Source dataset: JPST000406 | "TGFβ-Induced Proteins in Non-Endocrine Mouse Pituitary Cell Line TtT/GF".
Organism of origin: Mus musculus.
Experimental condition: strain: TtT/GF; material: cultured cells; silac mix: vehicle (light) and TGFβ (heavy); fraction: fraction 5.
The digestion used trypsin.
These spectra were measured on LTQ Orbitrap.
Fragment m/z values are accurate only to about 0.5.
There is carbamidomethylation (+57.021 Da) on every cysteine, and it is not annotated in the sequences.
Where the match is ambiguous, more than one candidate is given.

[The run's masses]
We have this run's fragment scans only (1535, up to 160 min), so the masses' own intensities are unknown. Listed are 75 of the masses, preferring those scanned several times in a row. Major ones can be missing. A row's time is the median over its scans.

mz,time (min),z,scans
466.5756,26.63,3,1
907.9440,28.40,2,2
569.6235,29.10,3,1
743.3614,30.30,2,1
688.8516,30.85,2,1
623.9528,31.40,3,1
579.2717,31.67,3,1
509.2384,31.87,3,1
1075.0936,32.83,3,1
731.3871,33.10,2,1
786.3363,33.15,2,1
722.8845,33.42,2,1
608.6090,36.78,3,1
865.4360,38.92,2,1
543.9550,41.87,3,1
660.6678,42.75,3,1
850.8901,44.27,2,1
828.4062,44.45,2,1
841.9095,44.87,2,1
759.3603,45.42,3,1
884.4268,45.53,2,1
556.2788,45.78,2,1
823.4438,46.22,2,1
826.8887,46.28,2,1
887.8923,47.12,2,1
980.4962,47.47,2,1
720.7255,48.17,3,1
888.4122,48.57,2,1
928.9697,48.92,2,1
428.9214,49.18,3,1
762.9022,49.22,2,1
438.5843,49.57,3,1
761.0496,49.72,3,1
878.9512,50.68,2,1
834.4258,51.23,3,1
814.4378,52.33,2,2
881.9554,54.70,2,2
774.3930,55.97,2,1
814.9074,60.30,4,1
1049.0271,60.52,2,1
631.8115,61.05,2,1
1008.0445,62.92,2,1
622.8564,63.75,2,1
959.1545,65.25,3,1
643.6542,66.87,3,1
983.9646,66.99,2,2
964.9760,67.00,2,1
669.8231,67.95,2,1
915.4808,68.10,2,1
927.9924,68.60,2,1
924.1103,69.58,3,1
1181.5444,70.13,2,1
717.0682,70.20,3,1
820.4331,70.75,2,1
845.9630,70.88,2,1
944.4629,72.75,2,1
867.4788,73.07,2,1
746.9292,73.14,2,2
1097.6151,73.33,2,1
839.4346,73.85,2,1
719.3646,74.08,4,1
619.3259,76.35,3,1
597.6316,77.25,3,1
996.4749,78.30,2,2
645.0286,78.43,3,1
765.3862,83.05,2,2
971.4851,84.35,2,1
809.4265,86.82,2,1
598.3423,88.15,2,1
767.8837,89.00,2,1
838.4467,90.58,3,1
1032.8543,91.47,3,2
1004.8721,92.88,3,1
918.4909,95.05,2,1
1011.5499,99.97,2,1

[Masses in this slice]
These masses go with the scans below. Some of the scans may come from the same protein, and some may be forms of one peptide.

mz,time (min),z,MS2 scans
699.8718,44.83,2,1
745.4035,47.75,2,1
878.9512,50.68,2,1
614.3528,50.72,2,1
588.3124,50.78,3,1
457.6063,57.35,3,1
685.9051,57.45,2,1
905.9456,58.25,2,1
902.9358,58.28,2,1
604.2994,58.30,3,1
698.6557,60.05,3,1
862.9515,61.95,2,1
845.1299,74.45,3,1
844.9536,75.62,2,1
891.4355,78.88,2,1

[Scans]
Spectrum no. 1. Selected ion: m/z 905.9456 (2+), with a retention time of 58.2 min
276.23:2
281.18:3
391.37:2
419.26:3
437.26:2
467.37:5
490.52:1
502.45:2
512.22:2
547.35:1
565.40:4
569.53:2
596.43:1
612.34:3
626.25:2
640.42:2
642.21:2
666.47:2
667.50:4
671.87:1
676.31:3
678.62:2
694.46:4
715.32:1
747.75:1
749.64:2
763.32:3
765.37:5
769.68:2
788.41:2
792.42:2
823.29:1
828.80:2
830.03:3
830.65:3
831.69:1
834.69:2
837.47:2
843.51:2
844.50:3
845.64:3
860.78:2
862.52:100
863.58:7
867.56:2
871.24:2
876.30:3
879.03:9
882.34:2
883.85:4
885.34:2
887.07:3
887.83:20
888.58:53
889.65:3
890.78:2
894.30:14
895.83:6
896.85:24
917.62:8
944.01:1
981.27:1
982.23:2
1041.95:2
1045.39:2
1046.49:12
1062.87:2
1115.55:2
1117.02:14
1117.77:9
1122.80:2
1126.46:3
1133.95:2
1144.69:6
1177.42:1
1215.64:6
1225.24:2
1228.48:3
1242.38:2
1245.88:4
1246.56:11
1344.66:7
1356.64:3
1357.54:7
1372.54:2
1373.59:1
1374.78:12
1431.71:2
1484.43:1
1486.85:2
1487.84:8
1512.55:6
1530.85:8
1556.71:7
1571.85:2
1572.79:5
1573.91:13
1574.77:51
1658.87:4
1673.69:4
Peptide call: HVSIQEAESYAESVGAK(+6)
Confidence: very high
Peak annotations: y(3) at 281.18, b(4)-18 at 419.26, y(5) at 467.37, b(5) at 565.40, y(7) at 667.50, b(6)-18 at 676.31, b(6) at 694.46, b(7) at 765.37, y(8) at 830.65, y(8) 13C at 831.69, b(8) at 894.30, parent-18^2 at 896.85, y(9) at 917.62, y(10) at 1046.49, y(11) at 1117.77, b(10)-18 at 1126.46, b(10) at 1144.69, b(11) at 1215.64, y(12) at 1246.56, b(12) at 1344.66, y(13)-18 at 1356.64, y(13) at 1374.78, y(14) at 1487.84, b(14) at 1530.85, y(15)-18 at 1556.71, y(15) at 1574.77, b(16) at 1658.87

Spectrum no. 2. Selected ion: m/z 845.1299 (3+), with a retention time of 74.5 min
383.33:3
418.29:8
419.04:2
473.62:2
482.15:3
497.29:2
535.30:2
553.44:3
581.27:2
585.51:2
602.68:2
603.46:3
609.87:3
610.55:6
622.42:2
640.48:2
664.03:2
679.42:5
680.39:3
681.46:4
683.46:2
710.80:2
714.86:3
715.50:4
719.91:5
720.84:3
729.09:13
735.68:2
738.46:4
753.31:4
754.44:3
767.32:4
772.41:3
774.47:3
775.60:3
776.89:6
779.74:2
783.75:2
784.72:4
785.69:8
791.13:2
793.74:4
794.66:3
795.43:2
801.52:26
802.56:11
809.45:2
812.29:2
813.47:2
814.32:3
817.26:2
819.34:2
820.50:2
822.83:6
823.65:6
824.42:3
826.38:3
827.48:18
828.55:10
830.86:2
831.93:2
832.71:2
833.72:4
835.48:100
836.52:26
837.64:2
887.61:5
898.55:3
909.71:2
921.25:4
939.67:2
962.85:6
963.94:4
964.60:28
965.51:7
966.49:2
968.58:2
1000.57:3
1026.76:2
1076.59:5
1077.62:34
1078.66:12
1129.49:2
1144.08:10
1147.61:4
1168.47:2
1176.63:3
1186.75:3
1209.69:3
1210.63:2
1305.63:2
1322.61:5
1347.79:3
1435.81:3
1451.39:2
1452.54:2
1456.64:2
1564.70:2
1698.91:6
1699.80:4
Peptide call: LK(+6)PEQLGDISVGNVLEPGAGAVMAR(+6)
Confidence: very high
Peak annotations: y(3) at 383.33, y(9)^2 at 418.29, y(5) at 553.44, y(6) at 610.55, b(12)^2 at 622.42, b(13)^2 at 679.42, y(7) at 681.46, b(6) at 715.50, b(14)^2 at 729.09, y(8) at 738.46, b(15)^2 at 785.69, y(24)-18^3 at 801.52, y(9) at 835.48, y(9) 13C at 836.52, b(8) at 887.61, b(17)^2 at 898.55, y(10) at 964.60, y(10) 13C at 965.51, b(9) at 1000.57, b(21)^2 at 1026.76, y(11) at 1077.62, y(11) 13C at 1078.66, y(23)^2 at 1144.08, y(12) at 1176.63, b(11) at 1186.75, y(14) at 1347.79, b(16) at 1698.91, b(16) 13C at 1699.80

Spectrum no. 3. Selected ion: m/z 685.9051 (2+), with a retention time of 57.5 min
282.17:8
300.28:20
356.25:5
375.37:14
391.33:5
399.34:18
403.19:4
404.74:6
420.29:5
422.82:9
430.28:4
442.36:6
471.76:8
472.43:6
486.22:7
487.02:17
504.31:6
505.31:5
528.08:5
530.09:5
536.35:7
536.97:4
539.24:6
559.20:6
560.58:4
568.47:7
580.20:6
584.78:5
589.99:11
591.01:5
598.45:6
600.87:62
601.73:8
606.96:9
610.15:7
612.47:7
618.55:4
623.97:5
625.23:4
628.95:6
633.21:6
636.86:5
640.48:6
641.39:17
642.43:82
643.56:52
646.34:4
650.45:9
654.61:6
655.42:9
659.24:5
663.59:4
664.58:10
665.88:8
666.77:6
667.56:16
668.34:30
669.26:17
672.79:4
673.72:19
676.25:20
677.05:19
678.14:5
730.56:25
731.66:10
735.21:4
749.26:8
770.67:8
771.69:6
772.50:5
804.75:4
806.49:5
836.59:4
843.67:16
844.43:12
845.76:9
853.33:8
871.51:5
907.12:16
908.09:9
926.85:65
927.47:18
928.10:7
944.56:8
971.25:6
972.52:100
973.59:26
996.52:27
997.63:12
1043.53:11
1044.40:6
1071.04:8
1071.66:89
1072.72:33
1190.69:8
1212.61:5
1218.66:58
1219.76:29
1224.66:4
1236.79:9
Peptide call: VLR(+6)PEELEVFK(+6)
Confidence: very high
Peak annotations: y(2)-18 at 282.17, y(2) at 300.28, b(3) at 375.37, y(3) at 399.34, b(4) at 472.43, b(8)^2 at 487.02, y(5) at 641.39, b(6) at 730.56, b(6) 13C at 731.66, y(6) at 770.67, b(7) at 843.67, b(8) at 972.52, b(8) 13C at 973.59, y(8) at 996.52, y(8) 13C at 997.63, b(9) at 1071.66, b(9) 13C at 1072.72, b(10) at 1218.66, b(10) 13C at 1219.76

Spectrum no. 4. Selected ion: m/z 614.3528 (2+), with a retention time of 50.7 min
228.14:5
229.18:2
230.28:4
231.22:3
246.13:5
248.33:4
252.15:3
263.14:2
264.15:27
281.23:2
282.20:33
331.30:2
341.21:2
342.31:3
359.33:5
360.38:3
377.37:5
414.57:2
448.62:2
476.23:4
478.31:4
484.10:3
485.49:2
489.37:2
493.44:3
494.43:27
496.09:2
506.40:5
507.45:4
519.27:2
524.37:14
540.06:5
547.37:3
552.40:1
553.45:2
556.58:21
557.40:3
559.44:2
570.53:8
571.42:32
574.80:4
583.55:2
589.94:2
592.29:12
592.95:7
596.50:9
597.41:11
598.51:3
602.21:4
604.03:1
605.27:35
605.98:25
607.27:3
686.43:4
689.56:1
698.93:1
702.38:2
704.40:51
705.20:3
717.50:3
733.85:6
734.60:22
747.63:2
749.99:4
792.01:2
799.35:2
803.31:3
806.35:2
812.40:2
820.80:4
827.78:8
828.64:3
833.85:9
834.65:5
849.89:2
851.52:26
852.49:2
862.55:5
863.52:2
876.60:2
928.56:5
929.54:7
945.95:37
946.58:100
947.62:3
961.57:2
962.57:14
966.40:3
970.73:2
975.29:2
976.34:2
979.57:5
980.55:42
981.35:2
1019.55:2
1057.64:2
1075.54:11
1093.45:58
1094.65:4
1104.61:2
Peptide call: K(+6)IEFPLPDEK(+6)
Confidence: very high
Peak annotations: b(2)-18 at 230.28, b(2) at 248.33, y(2)-18 at 264.15, y(2) at 282.20, b(3)-18 at 359.33, b(3) at 377.37, y(4) at 494.43, b(4)-18 at 506.40, b(4) at 524.37, y(9)^2 at 547.37, parent-18^2 at 605.27, y(6)-18 at 686.43, y(6) at 704.40, b(6)-17 at 717.50, b(6) at 734.60, y(7) at 851.52, y(7) 13C at 852.49, b(8)-18 at 928.56, b(8)-17 at 929.54, b(8) at 946.58, b(8) 13C at 947.62, y(8)-18 at 962.57, y(8) at 980.55, b(9) at 1075.54, y(9) at 1093.45

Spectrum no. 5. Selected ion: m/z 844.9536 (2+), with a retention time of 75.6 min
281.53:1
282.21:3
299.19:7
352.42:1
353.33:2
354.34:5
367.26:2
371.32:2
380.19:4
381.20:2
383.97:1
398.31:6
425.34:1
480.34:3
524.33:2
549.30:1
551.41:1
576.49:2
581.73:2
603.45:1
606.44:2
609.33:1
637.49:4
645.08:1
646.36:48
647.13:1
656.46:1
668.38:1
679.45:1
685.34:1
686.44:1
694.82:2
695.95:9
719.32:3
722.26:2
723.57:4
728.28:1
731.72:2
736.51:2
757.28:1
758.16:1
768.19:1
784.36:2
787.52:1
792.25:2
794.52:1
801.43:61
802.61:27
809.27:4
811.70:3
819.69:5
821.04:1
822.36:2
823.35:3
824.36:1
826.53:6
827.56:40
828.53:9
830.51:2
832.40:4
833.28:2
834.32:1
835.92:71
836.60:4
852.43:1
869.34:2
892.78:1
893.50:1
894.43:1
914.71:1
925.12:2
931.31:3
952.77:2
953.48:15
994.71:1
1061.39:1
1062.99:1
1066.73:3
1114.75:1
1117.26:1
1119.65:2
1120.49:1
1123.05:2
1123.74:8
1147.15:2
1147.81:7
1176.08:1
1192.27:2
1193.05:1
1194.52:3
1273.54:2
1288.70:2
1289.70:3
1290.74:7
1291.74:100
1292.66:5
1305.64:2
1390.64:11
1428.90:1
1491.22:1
Peptide call: QGIVPAGLTENELWR(+6)
Confidence: very high
Peak annotations: b(3)-17 at 282.21, b(3) at 299.19, b(4)-18 at 380.19, b(4) at 398.31, y(3) at 480.34, b(7)-17 at 606.44, y(11)-18^2 at 637.49, y(11)^2 at 646.36, y(12)^2 at 695.95, b(8)-17 at 719.32, y(5) at 723.57, b(9)-18 at 819.69, parent-18^2 at 835.92, y(7) at 953.48, y(8) at 1066.73, y(9) at 1123.74, y(10) at 1194.52, y(11) at 1291.74, y(11) 13C at 1292.66, y(12) at 1390.64

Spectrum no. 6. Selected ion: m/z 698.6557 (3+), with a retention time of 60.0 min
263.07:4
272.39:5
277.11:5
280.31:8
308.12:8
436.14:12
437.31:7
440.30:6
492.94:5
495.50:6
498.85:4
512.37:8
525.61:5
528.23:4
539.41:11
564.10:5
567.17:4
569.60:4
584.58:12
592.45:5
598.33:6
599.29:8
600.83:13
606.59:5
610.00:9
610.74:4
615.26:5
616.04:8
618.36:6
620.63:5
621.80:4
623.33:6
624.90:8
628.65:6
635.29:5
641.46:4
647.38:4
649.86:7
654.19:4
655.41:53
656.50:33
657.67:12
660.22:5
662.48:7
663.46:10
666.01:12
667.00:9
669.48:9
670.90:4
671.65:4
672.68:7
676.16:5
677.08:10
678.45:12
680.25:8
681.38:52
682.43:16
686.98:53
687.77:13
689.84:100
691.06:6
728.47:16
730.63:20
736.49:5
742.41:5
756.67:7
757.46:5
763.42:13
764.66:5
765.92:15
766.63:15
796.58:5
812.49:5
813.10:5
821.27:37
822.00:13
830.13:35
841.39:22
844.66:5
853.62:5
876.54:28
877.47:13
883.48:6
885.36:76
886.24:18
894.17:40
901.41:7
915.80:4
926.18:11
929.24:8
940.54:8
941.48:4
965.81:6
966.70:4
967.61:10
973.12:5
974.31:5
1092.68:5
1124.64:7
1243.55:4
Peptide call: CFQQATEHSELTCLLEK
Confidence: very high
Peak annotations: b(2) at 308.12, b(3) at 436.14, b(4) at 564.10, b(10)-18^2 at 600.83, b(10)^2 at 610.00, b(5) at 635.29, y(5) at 662.48, y(11)^2 at 680.25, y(12)^2 at 730.63, y(6) at 763.42, y(13)^2 at 765.92, y(14)^2 at 830.13, y(7) at 876.54, y(7) 13C at 877.47, y(15)^2 at 894.17, y(16)^2 at 967.61, y(9) at 1092.68

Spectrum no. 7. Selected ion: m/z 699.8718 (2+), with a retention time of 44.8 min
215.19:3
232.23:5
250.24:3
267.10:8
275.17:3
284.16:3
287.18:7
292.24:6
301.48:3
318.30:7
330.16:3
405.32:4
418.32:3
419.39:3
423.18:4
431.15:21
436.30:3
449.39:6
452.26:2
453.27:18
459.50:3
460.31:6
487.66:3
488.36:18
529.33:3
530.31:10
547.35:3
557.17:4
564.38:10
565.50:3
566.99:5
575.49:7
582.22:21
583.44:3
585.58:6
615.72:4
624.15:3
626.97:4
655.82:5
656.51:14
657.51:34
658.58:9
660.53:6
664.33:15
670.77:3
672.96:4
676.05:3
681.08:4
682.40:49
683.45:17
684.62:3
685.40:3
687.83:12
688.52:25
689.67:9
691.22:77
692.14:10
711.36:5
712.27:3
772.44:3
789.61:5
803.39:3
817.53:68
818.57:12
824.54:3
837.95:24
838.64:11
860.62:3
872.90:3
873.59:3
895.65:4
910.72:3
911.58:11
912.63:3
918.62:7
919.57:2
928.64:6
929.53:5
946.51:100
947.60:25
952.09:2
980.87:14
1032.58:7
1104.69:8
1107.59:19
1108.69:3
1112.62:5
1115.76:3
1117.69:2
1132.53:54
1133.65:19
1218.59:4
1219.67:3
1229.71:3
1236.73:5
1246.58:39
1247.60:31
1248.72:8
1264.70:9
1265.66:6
Peptide call: R(+6)EPVSLEEWNK(+6)
Confidence: very high
Peak annotations: y(2)-17 at 250.24, y(2) at 267.10, b(2)-17 at 275.17, b(2) at 292.24, y(3)-17 at 436.30, y(3) at 453.27, a(4) at 460.31, b(4) at 488.36, y(4)-18 at 564.38, y(4)-18 13C at 565.50, b(5) at 575.49, y(4) at 582.22, b(6) at 688.52, b(6) 13C at 689.67, parent-18^2 at 691.22, y(5) at 711.36, y(5) 13C at 712.27, b(7) at 817.53, b(7) 13C at 818.57, y(6) at 824.54, y(7) at 911.58, y(7) 13C at 912.63, b(8)-18 at 928.64, b(8) at 946.51, b(8) 13C at 947.60, a(9) at 1104.69, y(9) at 1107.59, y(9) 13C at 1108.69, b(9) at 1132.53, b(9) 13C at 1133.65, y(10) at 1236.73, b(10) at 1246.58, b(10) 13C at 1247.60

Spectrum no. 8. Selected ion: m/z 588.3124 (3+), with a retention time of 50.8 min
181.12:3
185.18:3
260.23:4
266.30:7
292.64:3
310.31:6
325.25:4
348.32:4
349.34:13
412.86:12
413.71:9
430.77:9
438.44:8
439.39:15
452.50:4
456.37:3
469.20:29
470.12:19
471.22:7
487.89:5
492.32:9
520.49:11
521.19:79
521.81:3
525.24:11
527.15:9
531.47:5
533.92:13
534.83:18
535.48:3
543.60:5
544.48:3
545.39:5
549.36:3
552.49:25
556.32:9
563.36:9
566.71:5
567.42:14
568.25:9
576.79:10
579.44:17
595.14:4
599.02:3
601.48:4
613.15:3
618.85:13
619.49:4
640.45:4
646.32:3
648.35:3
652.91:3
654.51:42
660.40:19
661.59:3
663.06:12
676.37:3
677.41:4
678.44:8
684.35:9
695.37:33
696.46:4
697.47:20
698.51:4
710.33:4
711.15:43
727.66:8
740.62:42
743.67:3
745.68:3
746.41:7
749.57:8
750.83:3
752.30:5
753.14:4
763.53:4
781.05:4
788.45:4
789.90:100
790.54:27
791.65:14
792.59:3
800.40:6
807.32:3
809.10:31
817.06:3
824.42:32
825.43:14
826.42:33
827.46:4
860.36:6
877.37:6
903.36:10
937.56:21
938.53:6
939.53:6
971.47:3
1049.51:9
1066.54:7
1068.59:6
Peptide call: LAQQQAALLMQQEER(+6)
Confidence: very high
Peak annotations: y(1) at 181.12, b(2) at 185.18, y(2) at 310.31, b(8)^2 at 412.86, y(3) at 439.39, b(9)^2 at 469.20, y(8)^2 at 527.15, b(10)^2 at 534.83, y(4) at 567.42, b(6) at 640.45, b(12)^2 at 663.06, y(5) at 695.37, y(5) 13C at 696.46, b(13)^2 at 727.66, y(13)^2 at 789.90, b(8) at 824.42, y(6) at 826.42, y(6) 13C at 827.46, b(9) at 937.56, b(9) 13C at 938.53, y(7) at 939.53, b(10) at 1068.59

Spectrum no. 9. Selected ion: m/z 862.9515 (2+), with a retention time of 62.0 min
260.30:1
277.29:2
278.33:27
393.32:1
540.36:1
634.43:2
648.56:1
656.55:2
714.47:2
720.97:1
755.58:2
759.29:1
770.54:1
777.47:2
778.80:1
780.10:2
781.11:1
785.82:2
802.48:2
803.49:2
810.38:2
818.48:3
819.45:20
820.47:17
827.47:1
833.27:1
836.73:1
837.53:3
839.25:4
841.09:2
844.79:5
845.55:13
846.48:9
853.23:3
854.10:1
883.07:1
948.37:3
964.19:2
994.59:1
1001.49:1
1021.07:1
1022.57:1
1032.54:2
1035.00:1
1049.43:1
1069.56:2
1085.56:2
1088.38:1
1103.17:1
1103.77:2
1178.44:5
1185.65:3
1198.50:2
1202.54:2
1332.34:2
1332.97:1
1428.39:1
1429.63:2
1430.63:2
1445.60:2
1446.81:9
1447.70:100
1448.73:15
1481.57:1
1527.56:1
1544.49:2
Peptide call: FLVYVANFDEK(+6)DPR(+6)
Confidence: very high
Peak annotations: y(2) at 278.33, y(5) at 656.55, y(8) at 1032.54, y(10)-17 at 1185.65, y(12)-18 at 1446.81, b(12) at 1447.70, b(12) 13C at 1448.73

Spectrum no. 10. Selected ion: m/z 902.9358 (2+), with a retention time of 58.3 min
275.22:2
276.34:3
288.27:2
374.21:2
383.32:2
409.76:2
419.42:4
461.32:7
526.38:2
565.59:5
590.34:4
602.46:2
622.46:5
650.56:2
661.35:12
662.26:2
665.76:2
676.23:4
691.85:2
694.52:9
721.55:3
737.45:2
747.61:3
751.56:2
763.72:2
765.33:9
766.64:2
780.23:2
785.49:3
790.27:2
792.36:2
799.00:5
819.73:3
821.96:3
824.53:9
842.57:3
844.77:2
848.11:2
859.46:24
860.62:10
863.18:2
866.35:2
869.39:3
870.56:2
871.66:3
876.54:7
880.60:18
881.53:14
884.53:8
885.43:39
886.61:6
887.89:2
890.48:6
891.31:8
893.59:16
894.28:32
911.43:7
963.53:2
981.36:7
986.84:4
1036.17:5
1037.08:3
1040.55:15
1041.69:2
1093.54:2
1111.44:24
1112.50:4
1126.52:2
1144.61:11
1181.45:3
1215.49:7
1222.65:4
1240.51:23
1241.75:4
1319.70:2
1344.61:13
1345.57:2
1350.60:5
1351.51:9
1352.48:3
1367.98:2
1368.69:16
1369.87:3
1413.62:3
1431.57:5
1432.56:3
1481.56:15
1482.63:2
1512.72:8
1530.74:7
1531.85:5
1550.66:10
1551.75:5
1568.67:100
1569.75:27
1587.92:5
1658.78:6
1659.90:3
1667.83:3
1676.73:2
Compared with scan 1, the neutral mass is about 6.02 Da lighter. The peaks in common include that scan's b(6), b(7), b(10), b(11), b(12), b(14) and b(16). Shifted by that mass: that scan's y(3) to 275.22, y(5) to 461.32, y(7) to 661.35, y(8) to 824.53, y(9) to 911.43.
Peptide call: HVSIQEAESYAESVGAK
Confidence: very high
Peak annotations: y(3) at 275.22, y(4) at 374.21, y(5) at 461.32, y(6) at 590.34, y(7) at 661.35, y(7) 13C at 662.26, b(6) at 694.52, a(7) at 737.45, b(7) at 765.33, y(8) at 824.53, b(8)-18 at 876.54, parent-18^2 at 894.28, y(9) at 911.43, b(9)-18 at 963.53, b(9) at 981.36, y(10) at 1040.55, y(10) 13C at 1041.69, y(11)-18 at 1093.54, y(11) at 1111.44, y(11) 13C at 1112.50, b(10)-18 at 1126.52, b(10) at 1144.61, b(11) at 1215.49, y(12)-18 at 1222.65, y(12) at 1240.51, b(12) at 1344.61, b(12) 13C at 1345.57, y(13)-18 at 1350.60, y(13)-17 at 1351.51, y(13)-17 13C at 1352.48, y(13) at 1368.69, y(13) 13C at 1369.87, b(13)-18 at 1413.62, b(13) at 1431.57, b(13) 13C at 1432.56, y(14) at 1481.56, y(14) 13C at 1482.63, b(14)-18 at 1512.72, b(14) at 1530.74, b(14) 13C at 1531.85, y(15)-18 at 1550.66, y(15) at 1568.67, b(15) at 1587.92, b(16) at 1658.78, b(16) 13C at 1659.90, y(16) at 1667.83

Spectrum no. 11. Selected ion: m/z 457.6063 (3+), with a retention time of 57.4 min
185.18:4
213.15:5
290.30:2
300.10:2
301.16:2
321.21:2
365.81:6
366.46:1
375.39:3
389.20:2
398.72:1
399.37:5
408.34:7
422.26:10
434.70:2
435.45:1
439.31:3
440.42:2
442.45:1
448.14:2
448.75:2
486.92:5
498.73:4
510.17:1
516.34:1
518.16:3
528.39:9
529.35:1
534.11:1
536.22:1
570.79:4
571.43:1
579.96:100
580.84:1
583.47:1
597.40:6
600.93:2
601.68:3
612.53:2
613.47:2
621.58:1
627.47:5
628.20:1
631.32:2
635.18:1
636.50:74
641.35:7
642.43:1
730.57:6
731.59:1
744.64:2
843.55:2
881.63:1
Same neutral mass as scan 3, in a different charge state and at about the same time. Shared peaks include that scan's b(3), b(6), b(8)^2, y(2), y(3) and y(5).
Peptide call: VLR(+6)PEELEVFK(+6)
Confidence: very high
Peak annotations: a(2) at 185.18, b(2) at 213.15, y(2) at 300.10, y(5)^2 at 321.21, b(6)^2 at 365.81, b(3) at 375.39, y(3) at 399.37, b(7)^2 at 422.26, b(8)^2 at 486.92, y(8)^2 at 498.73, y(4) at 528.39, y(4) 13C at 529.35, y(9)^2 at 579.96, y(10)-18^2 at 627.47, y(10)^2 at 636.50, y(5) at 641.35, y(5) 13C at 642.43, b(6) at 730.57, b(6) 13C at 731.59

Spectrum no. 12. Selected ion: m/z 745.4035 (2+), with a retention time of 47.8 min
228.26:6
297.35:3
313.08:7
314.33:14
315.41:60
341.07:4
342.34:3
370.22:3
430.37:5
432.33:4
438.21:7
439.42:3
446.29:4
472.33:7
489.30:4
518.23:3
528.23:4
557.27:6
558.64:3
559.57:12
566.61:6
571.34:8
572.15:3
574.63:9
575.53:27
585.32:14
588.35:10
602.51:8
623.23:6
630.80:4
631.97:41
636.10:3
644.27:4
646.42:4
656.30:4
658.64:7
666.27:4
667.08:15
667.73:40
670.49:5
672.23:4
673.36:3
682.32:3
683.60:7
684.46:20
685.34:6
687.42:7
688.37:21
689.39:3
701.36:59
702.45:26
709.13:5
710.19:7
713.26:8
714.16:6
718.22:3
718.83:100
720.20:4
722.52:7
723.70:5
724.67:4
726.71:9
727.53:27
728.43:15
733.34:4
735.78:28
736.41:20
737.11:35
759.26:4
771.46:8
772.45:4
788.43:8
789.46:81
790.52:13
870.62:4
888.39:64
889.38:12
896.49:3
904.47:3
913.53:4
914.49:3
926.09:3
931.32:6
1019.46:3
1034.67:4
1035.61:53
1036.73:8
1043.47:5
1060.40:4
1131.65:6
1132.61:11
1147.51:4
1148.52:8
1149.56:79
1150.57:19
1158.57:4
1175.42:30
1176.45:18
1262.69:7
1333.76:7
Peptide call: GVAINFVTEEDK(+6)R(+6)
Confidence: very high
Peak annotations: b(3) at 228.26, y(2) at 315.41, b(4) at 341.07, y(3) at 430.37, b(5)-17 at 438.21, y(4) at 559.57, y(9)^2 at 575.53, b(6)-17 at 585.32, b(6) at 602.51, y(10)^2 at 631.97, y(11)^2 at 667.73, b(7)-17 at 684.46, b(7)-17 13C at 685.34, y(5) at 688.37, y(5) 13C at 689.39, b(7) at 701.36, b(7) 13C at 702.45, parent-18^2 at 736.41, y(6)-18 at 771.46, y(6) at 789.46, y(6) 13C at 790.52, y(7) at 888.39, y(7) 13C at 889.38, b(9)-18 at 913.53, y(8) at 1035.61, y(8) 13C at 1036.73, b(10)-17 at 1043.47, b(10) at 1060.40, y(9)-18 at 1131.65, y(9)-17 at 1132.61, y(9) at 1149.56, y(9) 13C at 1150.57, b(11)-17 at 1158.57, b(11) at 1175.42, b(11) 13C at 1176.45, y(10) at 1262.69, y(11) at 1333.76

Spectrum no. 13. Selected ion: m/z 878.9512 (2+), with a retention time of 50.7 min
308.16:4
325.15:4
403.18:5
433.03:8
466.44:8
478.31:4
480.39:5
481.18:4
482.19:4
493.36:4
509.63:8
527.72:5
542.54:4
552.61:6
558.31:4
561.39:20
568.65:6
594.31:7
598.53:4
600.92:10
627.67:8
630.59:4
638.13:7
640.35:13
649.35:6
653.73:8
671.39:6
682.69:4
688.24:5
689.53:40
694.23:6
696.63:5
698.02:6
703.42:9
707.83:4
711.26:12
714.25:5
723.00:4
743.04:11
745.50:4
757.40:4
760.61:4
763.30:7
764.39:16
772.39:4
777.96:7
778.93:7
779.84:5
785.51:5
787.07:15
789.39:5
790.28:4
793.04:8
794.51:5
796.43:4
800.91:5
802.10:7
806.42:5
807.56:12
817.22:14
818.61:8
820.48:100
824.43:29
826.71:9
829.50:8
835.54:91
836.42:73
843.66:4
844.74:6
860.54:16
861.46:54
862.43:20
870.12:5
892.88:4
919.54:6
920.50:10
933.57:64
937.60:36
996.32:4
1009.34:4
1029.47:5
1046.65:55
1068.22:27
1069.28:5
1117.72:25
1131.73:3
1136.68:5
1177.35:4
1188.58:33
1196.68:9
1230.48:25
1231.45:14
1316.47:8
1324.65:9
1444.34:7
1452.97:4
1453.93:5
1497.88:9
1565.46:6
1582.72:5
Against scan 8, this peptide measures about 6.03 Da lighter. Recurring here: scan 8's b(6), b(8) and b(9). Shifted by that mass, divided by the ion's charge: scan 8's y(4) to 561.39, y(5) to 689.53, y(6) to 820.48, y(7) to 933.57, y(13)^2 to 787.07.
Peptide call: LAQQQAALLMQQEER
Confidence: very high
Peak annotations: y(4) at 561.39, b(6) at 640.35, y(5)-18 at 671.39, y(5) at 689.53, b(7) at 711.26, y(13)^2 at 787.07, b(8)-18 at 806.42, b(8)-17 at 807.56, y(6) at 820.48, b(8) at 824.43, b(9)-18 at 919.54, b(9)-17 at 920.50, y(7) at 933.57, b(9) at 937.60, y(8) at 1046.65, y(9) at 1117.72, y(10) at 1188.58, b(11) at 1196.68, y(11) at 1316.47, b(12) at 1324.65, b(13) at 1453.93, b(14) at 1582.72

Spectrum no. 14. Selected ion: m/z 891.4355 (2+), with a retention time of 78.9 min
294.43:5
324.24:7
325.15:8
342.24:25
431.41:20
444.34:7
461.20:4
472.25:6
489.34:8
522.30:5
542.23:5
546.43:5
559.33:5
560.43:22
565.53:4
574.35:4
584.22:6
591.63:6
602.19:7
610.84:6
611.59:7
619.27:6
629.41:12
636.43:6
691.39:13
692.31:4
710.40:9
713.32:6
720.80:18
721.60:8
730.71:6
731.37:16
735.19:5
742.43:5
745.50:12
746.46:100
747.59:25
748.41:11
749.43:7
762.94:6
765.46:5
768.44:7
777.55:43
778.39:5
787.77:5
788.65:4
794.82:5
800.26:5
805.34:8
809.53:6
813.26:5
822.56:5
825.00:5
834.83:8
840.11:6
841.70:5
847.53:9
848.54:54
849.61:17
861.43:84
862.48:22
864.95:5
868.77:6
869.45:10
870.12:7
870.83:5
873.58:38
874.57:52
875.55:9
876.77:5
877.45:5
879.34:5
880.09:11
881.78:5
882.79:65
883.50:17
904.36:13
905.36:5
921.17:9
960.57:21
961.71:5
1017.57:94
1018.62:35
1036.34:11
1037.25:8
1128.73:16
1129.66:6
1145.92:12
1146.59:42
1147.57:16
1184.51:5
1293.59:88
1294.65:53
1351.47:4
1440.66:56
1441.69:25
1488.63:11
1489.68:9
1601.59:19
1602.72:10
Peptide call: NNLFFEGVDWEHIR(+6)
Confidence: very high
Peak annotations: b(3)-18 at 324.24, b(3)-17 at 325.15, b(3) at 342.24, y(3) at 431.41, a(4) at 461.20, b(4)-17 at 472.25, b(4) at 489.34, y(4) at 560.43, b(5)-17 at 619.27, b(5) at 636.43, y(11)^2 at 720.80, y(5) at 746.46, y(5) 13C at 747.59, b(6) at 765.46, y(12)^2 at 777.55, b(7)-17 at 805.34, b(7) at 822.56, y(6) at 861.43, y(6) 13C at 862.48, parent-18^2 at 882.79, y(7) at 960.57, y(7) 13C at 961.71, y(8) at 1017.57, y(8) 13C at 1018.62, y(9) at 1146.59, y(9) 13C at 1147.57, y(10) at 1293.59, y(10) 13C at 1294.65, y(11) at 1440.66, y(11) 13C at 1441.69, b(12) at 1488.63, b(12) 13C at 1489.68

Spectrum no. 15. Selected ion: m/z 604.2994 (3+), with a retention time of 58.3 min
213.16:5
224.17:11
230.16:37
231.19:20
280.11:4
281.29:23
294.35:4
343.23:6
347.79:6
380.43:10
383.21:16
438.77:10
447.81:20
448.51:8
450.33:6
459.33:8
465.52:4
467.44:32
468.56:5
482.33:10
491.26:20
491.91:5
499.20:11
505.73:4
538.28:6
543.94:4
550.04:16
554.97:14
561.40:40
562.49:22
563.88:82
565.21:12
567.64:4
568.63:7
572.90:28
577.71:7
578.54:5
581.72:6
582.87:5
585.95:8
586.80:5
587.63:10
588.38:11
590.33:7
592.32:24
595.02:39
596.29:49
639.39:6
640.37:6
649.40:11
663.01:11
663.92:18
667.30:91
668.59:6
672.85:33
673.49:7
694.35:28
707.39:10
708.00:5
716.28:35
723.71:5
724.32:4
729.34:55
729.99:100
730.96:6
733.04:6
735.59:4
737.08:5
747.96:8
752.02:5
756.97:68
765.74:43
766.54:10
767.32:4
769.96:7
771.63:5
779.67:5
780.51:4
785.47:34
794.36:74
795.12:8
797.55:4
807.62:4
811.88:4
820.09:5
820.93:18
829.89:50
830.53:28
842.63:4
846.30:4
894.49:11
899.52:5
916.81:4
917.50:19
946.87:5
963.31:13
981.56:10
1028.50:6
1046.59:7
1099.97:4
Same neutral mass as scan 1, in a different charge state and at about the same time. Shared peaks include scan 1's b(6), b(8), y(3), y(5), y(7), y(8), y(9) and y(10).
Peptide call: HVSIQEAESYAESVGAK(+6)
Confidence: very high
Peak annotations: y(2) at 224.17, y(3) at 281.29, y(4) at 380.43, b(7)^2 at 383.21, b(8)-18^2 at 438.77, b(8)^2 at 447.81, y(9)^2 at 459.33, y(5) at 467.44, y(5) 13C at 468.56, b(9)-18^2 at 482.33, b(9)^2 at 491.26, b(10)-18^2 at 563.88, b(5) at 565.21, b(10)^2 at 572.90, y(6) at 596.29, y(7)-18 at 649.40, b(12)-18^2 at 663.92, y(7) at 667.30, b(12)^2 at 672.85, b(6) at 694.35, b(13)-18^2 at 707.39, b(13)^2 at 716.28, b(14)-18^2 at 756.97, b(14)^2 or b(7) at 765.74, b(15)-18^2 at 785.47, b(15)^2 at 794.36, b(16)-18^2 at 820.93, b(16)^2 at 829.89, y(8) at 830.53, b(8) at 894.49, y(9) at 917.50, b(9) at 981.56, y(10) at 1046.59

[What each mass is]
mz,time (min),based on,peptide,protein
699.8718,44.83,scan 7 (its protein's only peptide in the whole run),R(+6)EPVSLEEWNK(+6),Tbc1d15 (rests on one peptide)
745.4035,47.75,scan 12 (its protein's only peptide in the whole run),GVAINFVTEEDK(+6)R(+6),Eif4a2 (rests on one peptide)
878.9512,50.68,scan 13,LAQQQAALLMQQEER,Sf3b2
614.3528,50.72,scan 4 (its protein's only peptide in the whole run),K(+6)IEFPLPDEK(+6),Psmc1 (rests on one peptide)
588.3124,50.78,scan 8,LAQQQAALLMQQEER(+6),Sf3b2
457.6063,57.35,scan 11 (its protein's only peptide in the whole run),VLR(+6)PEELEVFK(+6),Mthfd2 (rests on one peptide)
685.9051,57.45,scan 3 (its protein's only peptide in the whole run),VLR(+6)PEELEVFK(+6),Mthfd2 (rests on one peptide)
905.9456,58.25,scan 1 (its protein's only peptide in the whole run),HVSIQEAESYAESVGAK(+6),Rab21 (rests on one peptide)
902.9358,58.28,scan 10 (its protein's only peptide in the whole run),HVSIQEAESYAESVGAK,Rab21 (rests on one peptide)
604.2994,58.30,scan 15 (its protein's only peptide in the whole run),HVSIQEAESYAESVGAK(+6),Rab21 (rests on one peptide)
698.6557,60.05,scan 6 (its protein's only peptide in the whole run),CFQQATEHSELTCLLEK,Syne2 (rests on one peptide)
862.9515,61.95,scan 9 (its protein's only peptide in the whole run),FLVYVANFDEK(+6)DPR(+6),Gdi2 (rests on one peptide)
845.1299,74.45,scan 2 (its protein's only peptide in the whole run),LK(+6)PEQLGDISVGNVLEPGAGAVMAR(+6),Acaa1a (rests on one peptide)
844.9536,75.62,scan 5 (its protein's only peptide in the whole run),QGIVPAGLTENELWR(+6),Sfxn1 (rests on one peptide)
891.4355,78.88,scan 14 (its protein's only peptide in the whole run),NNLFFEGVDWEHIR(+6),Stk38 (rests on one peptide)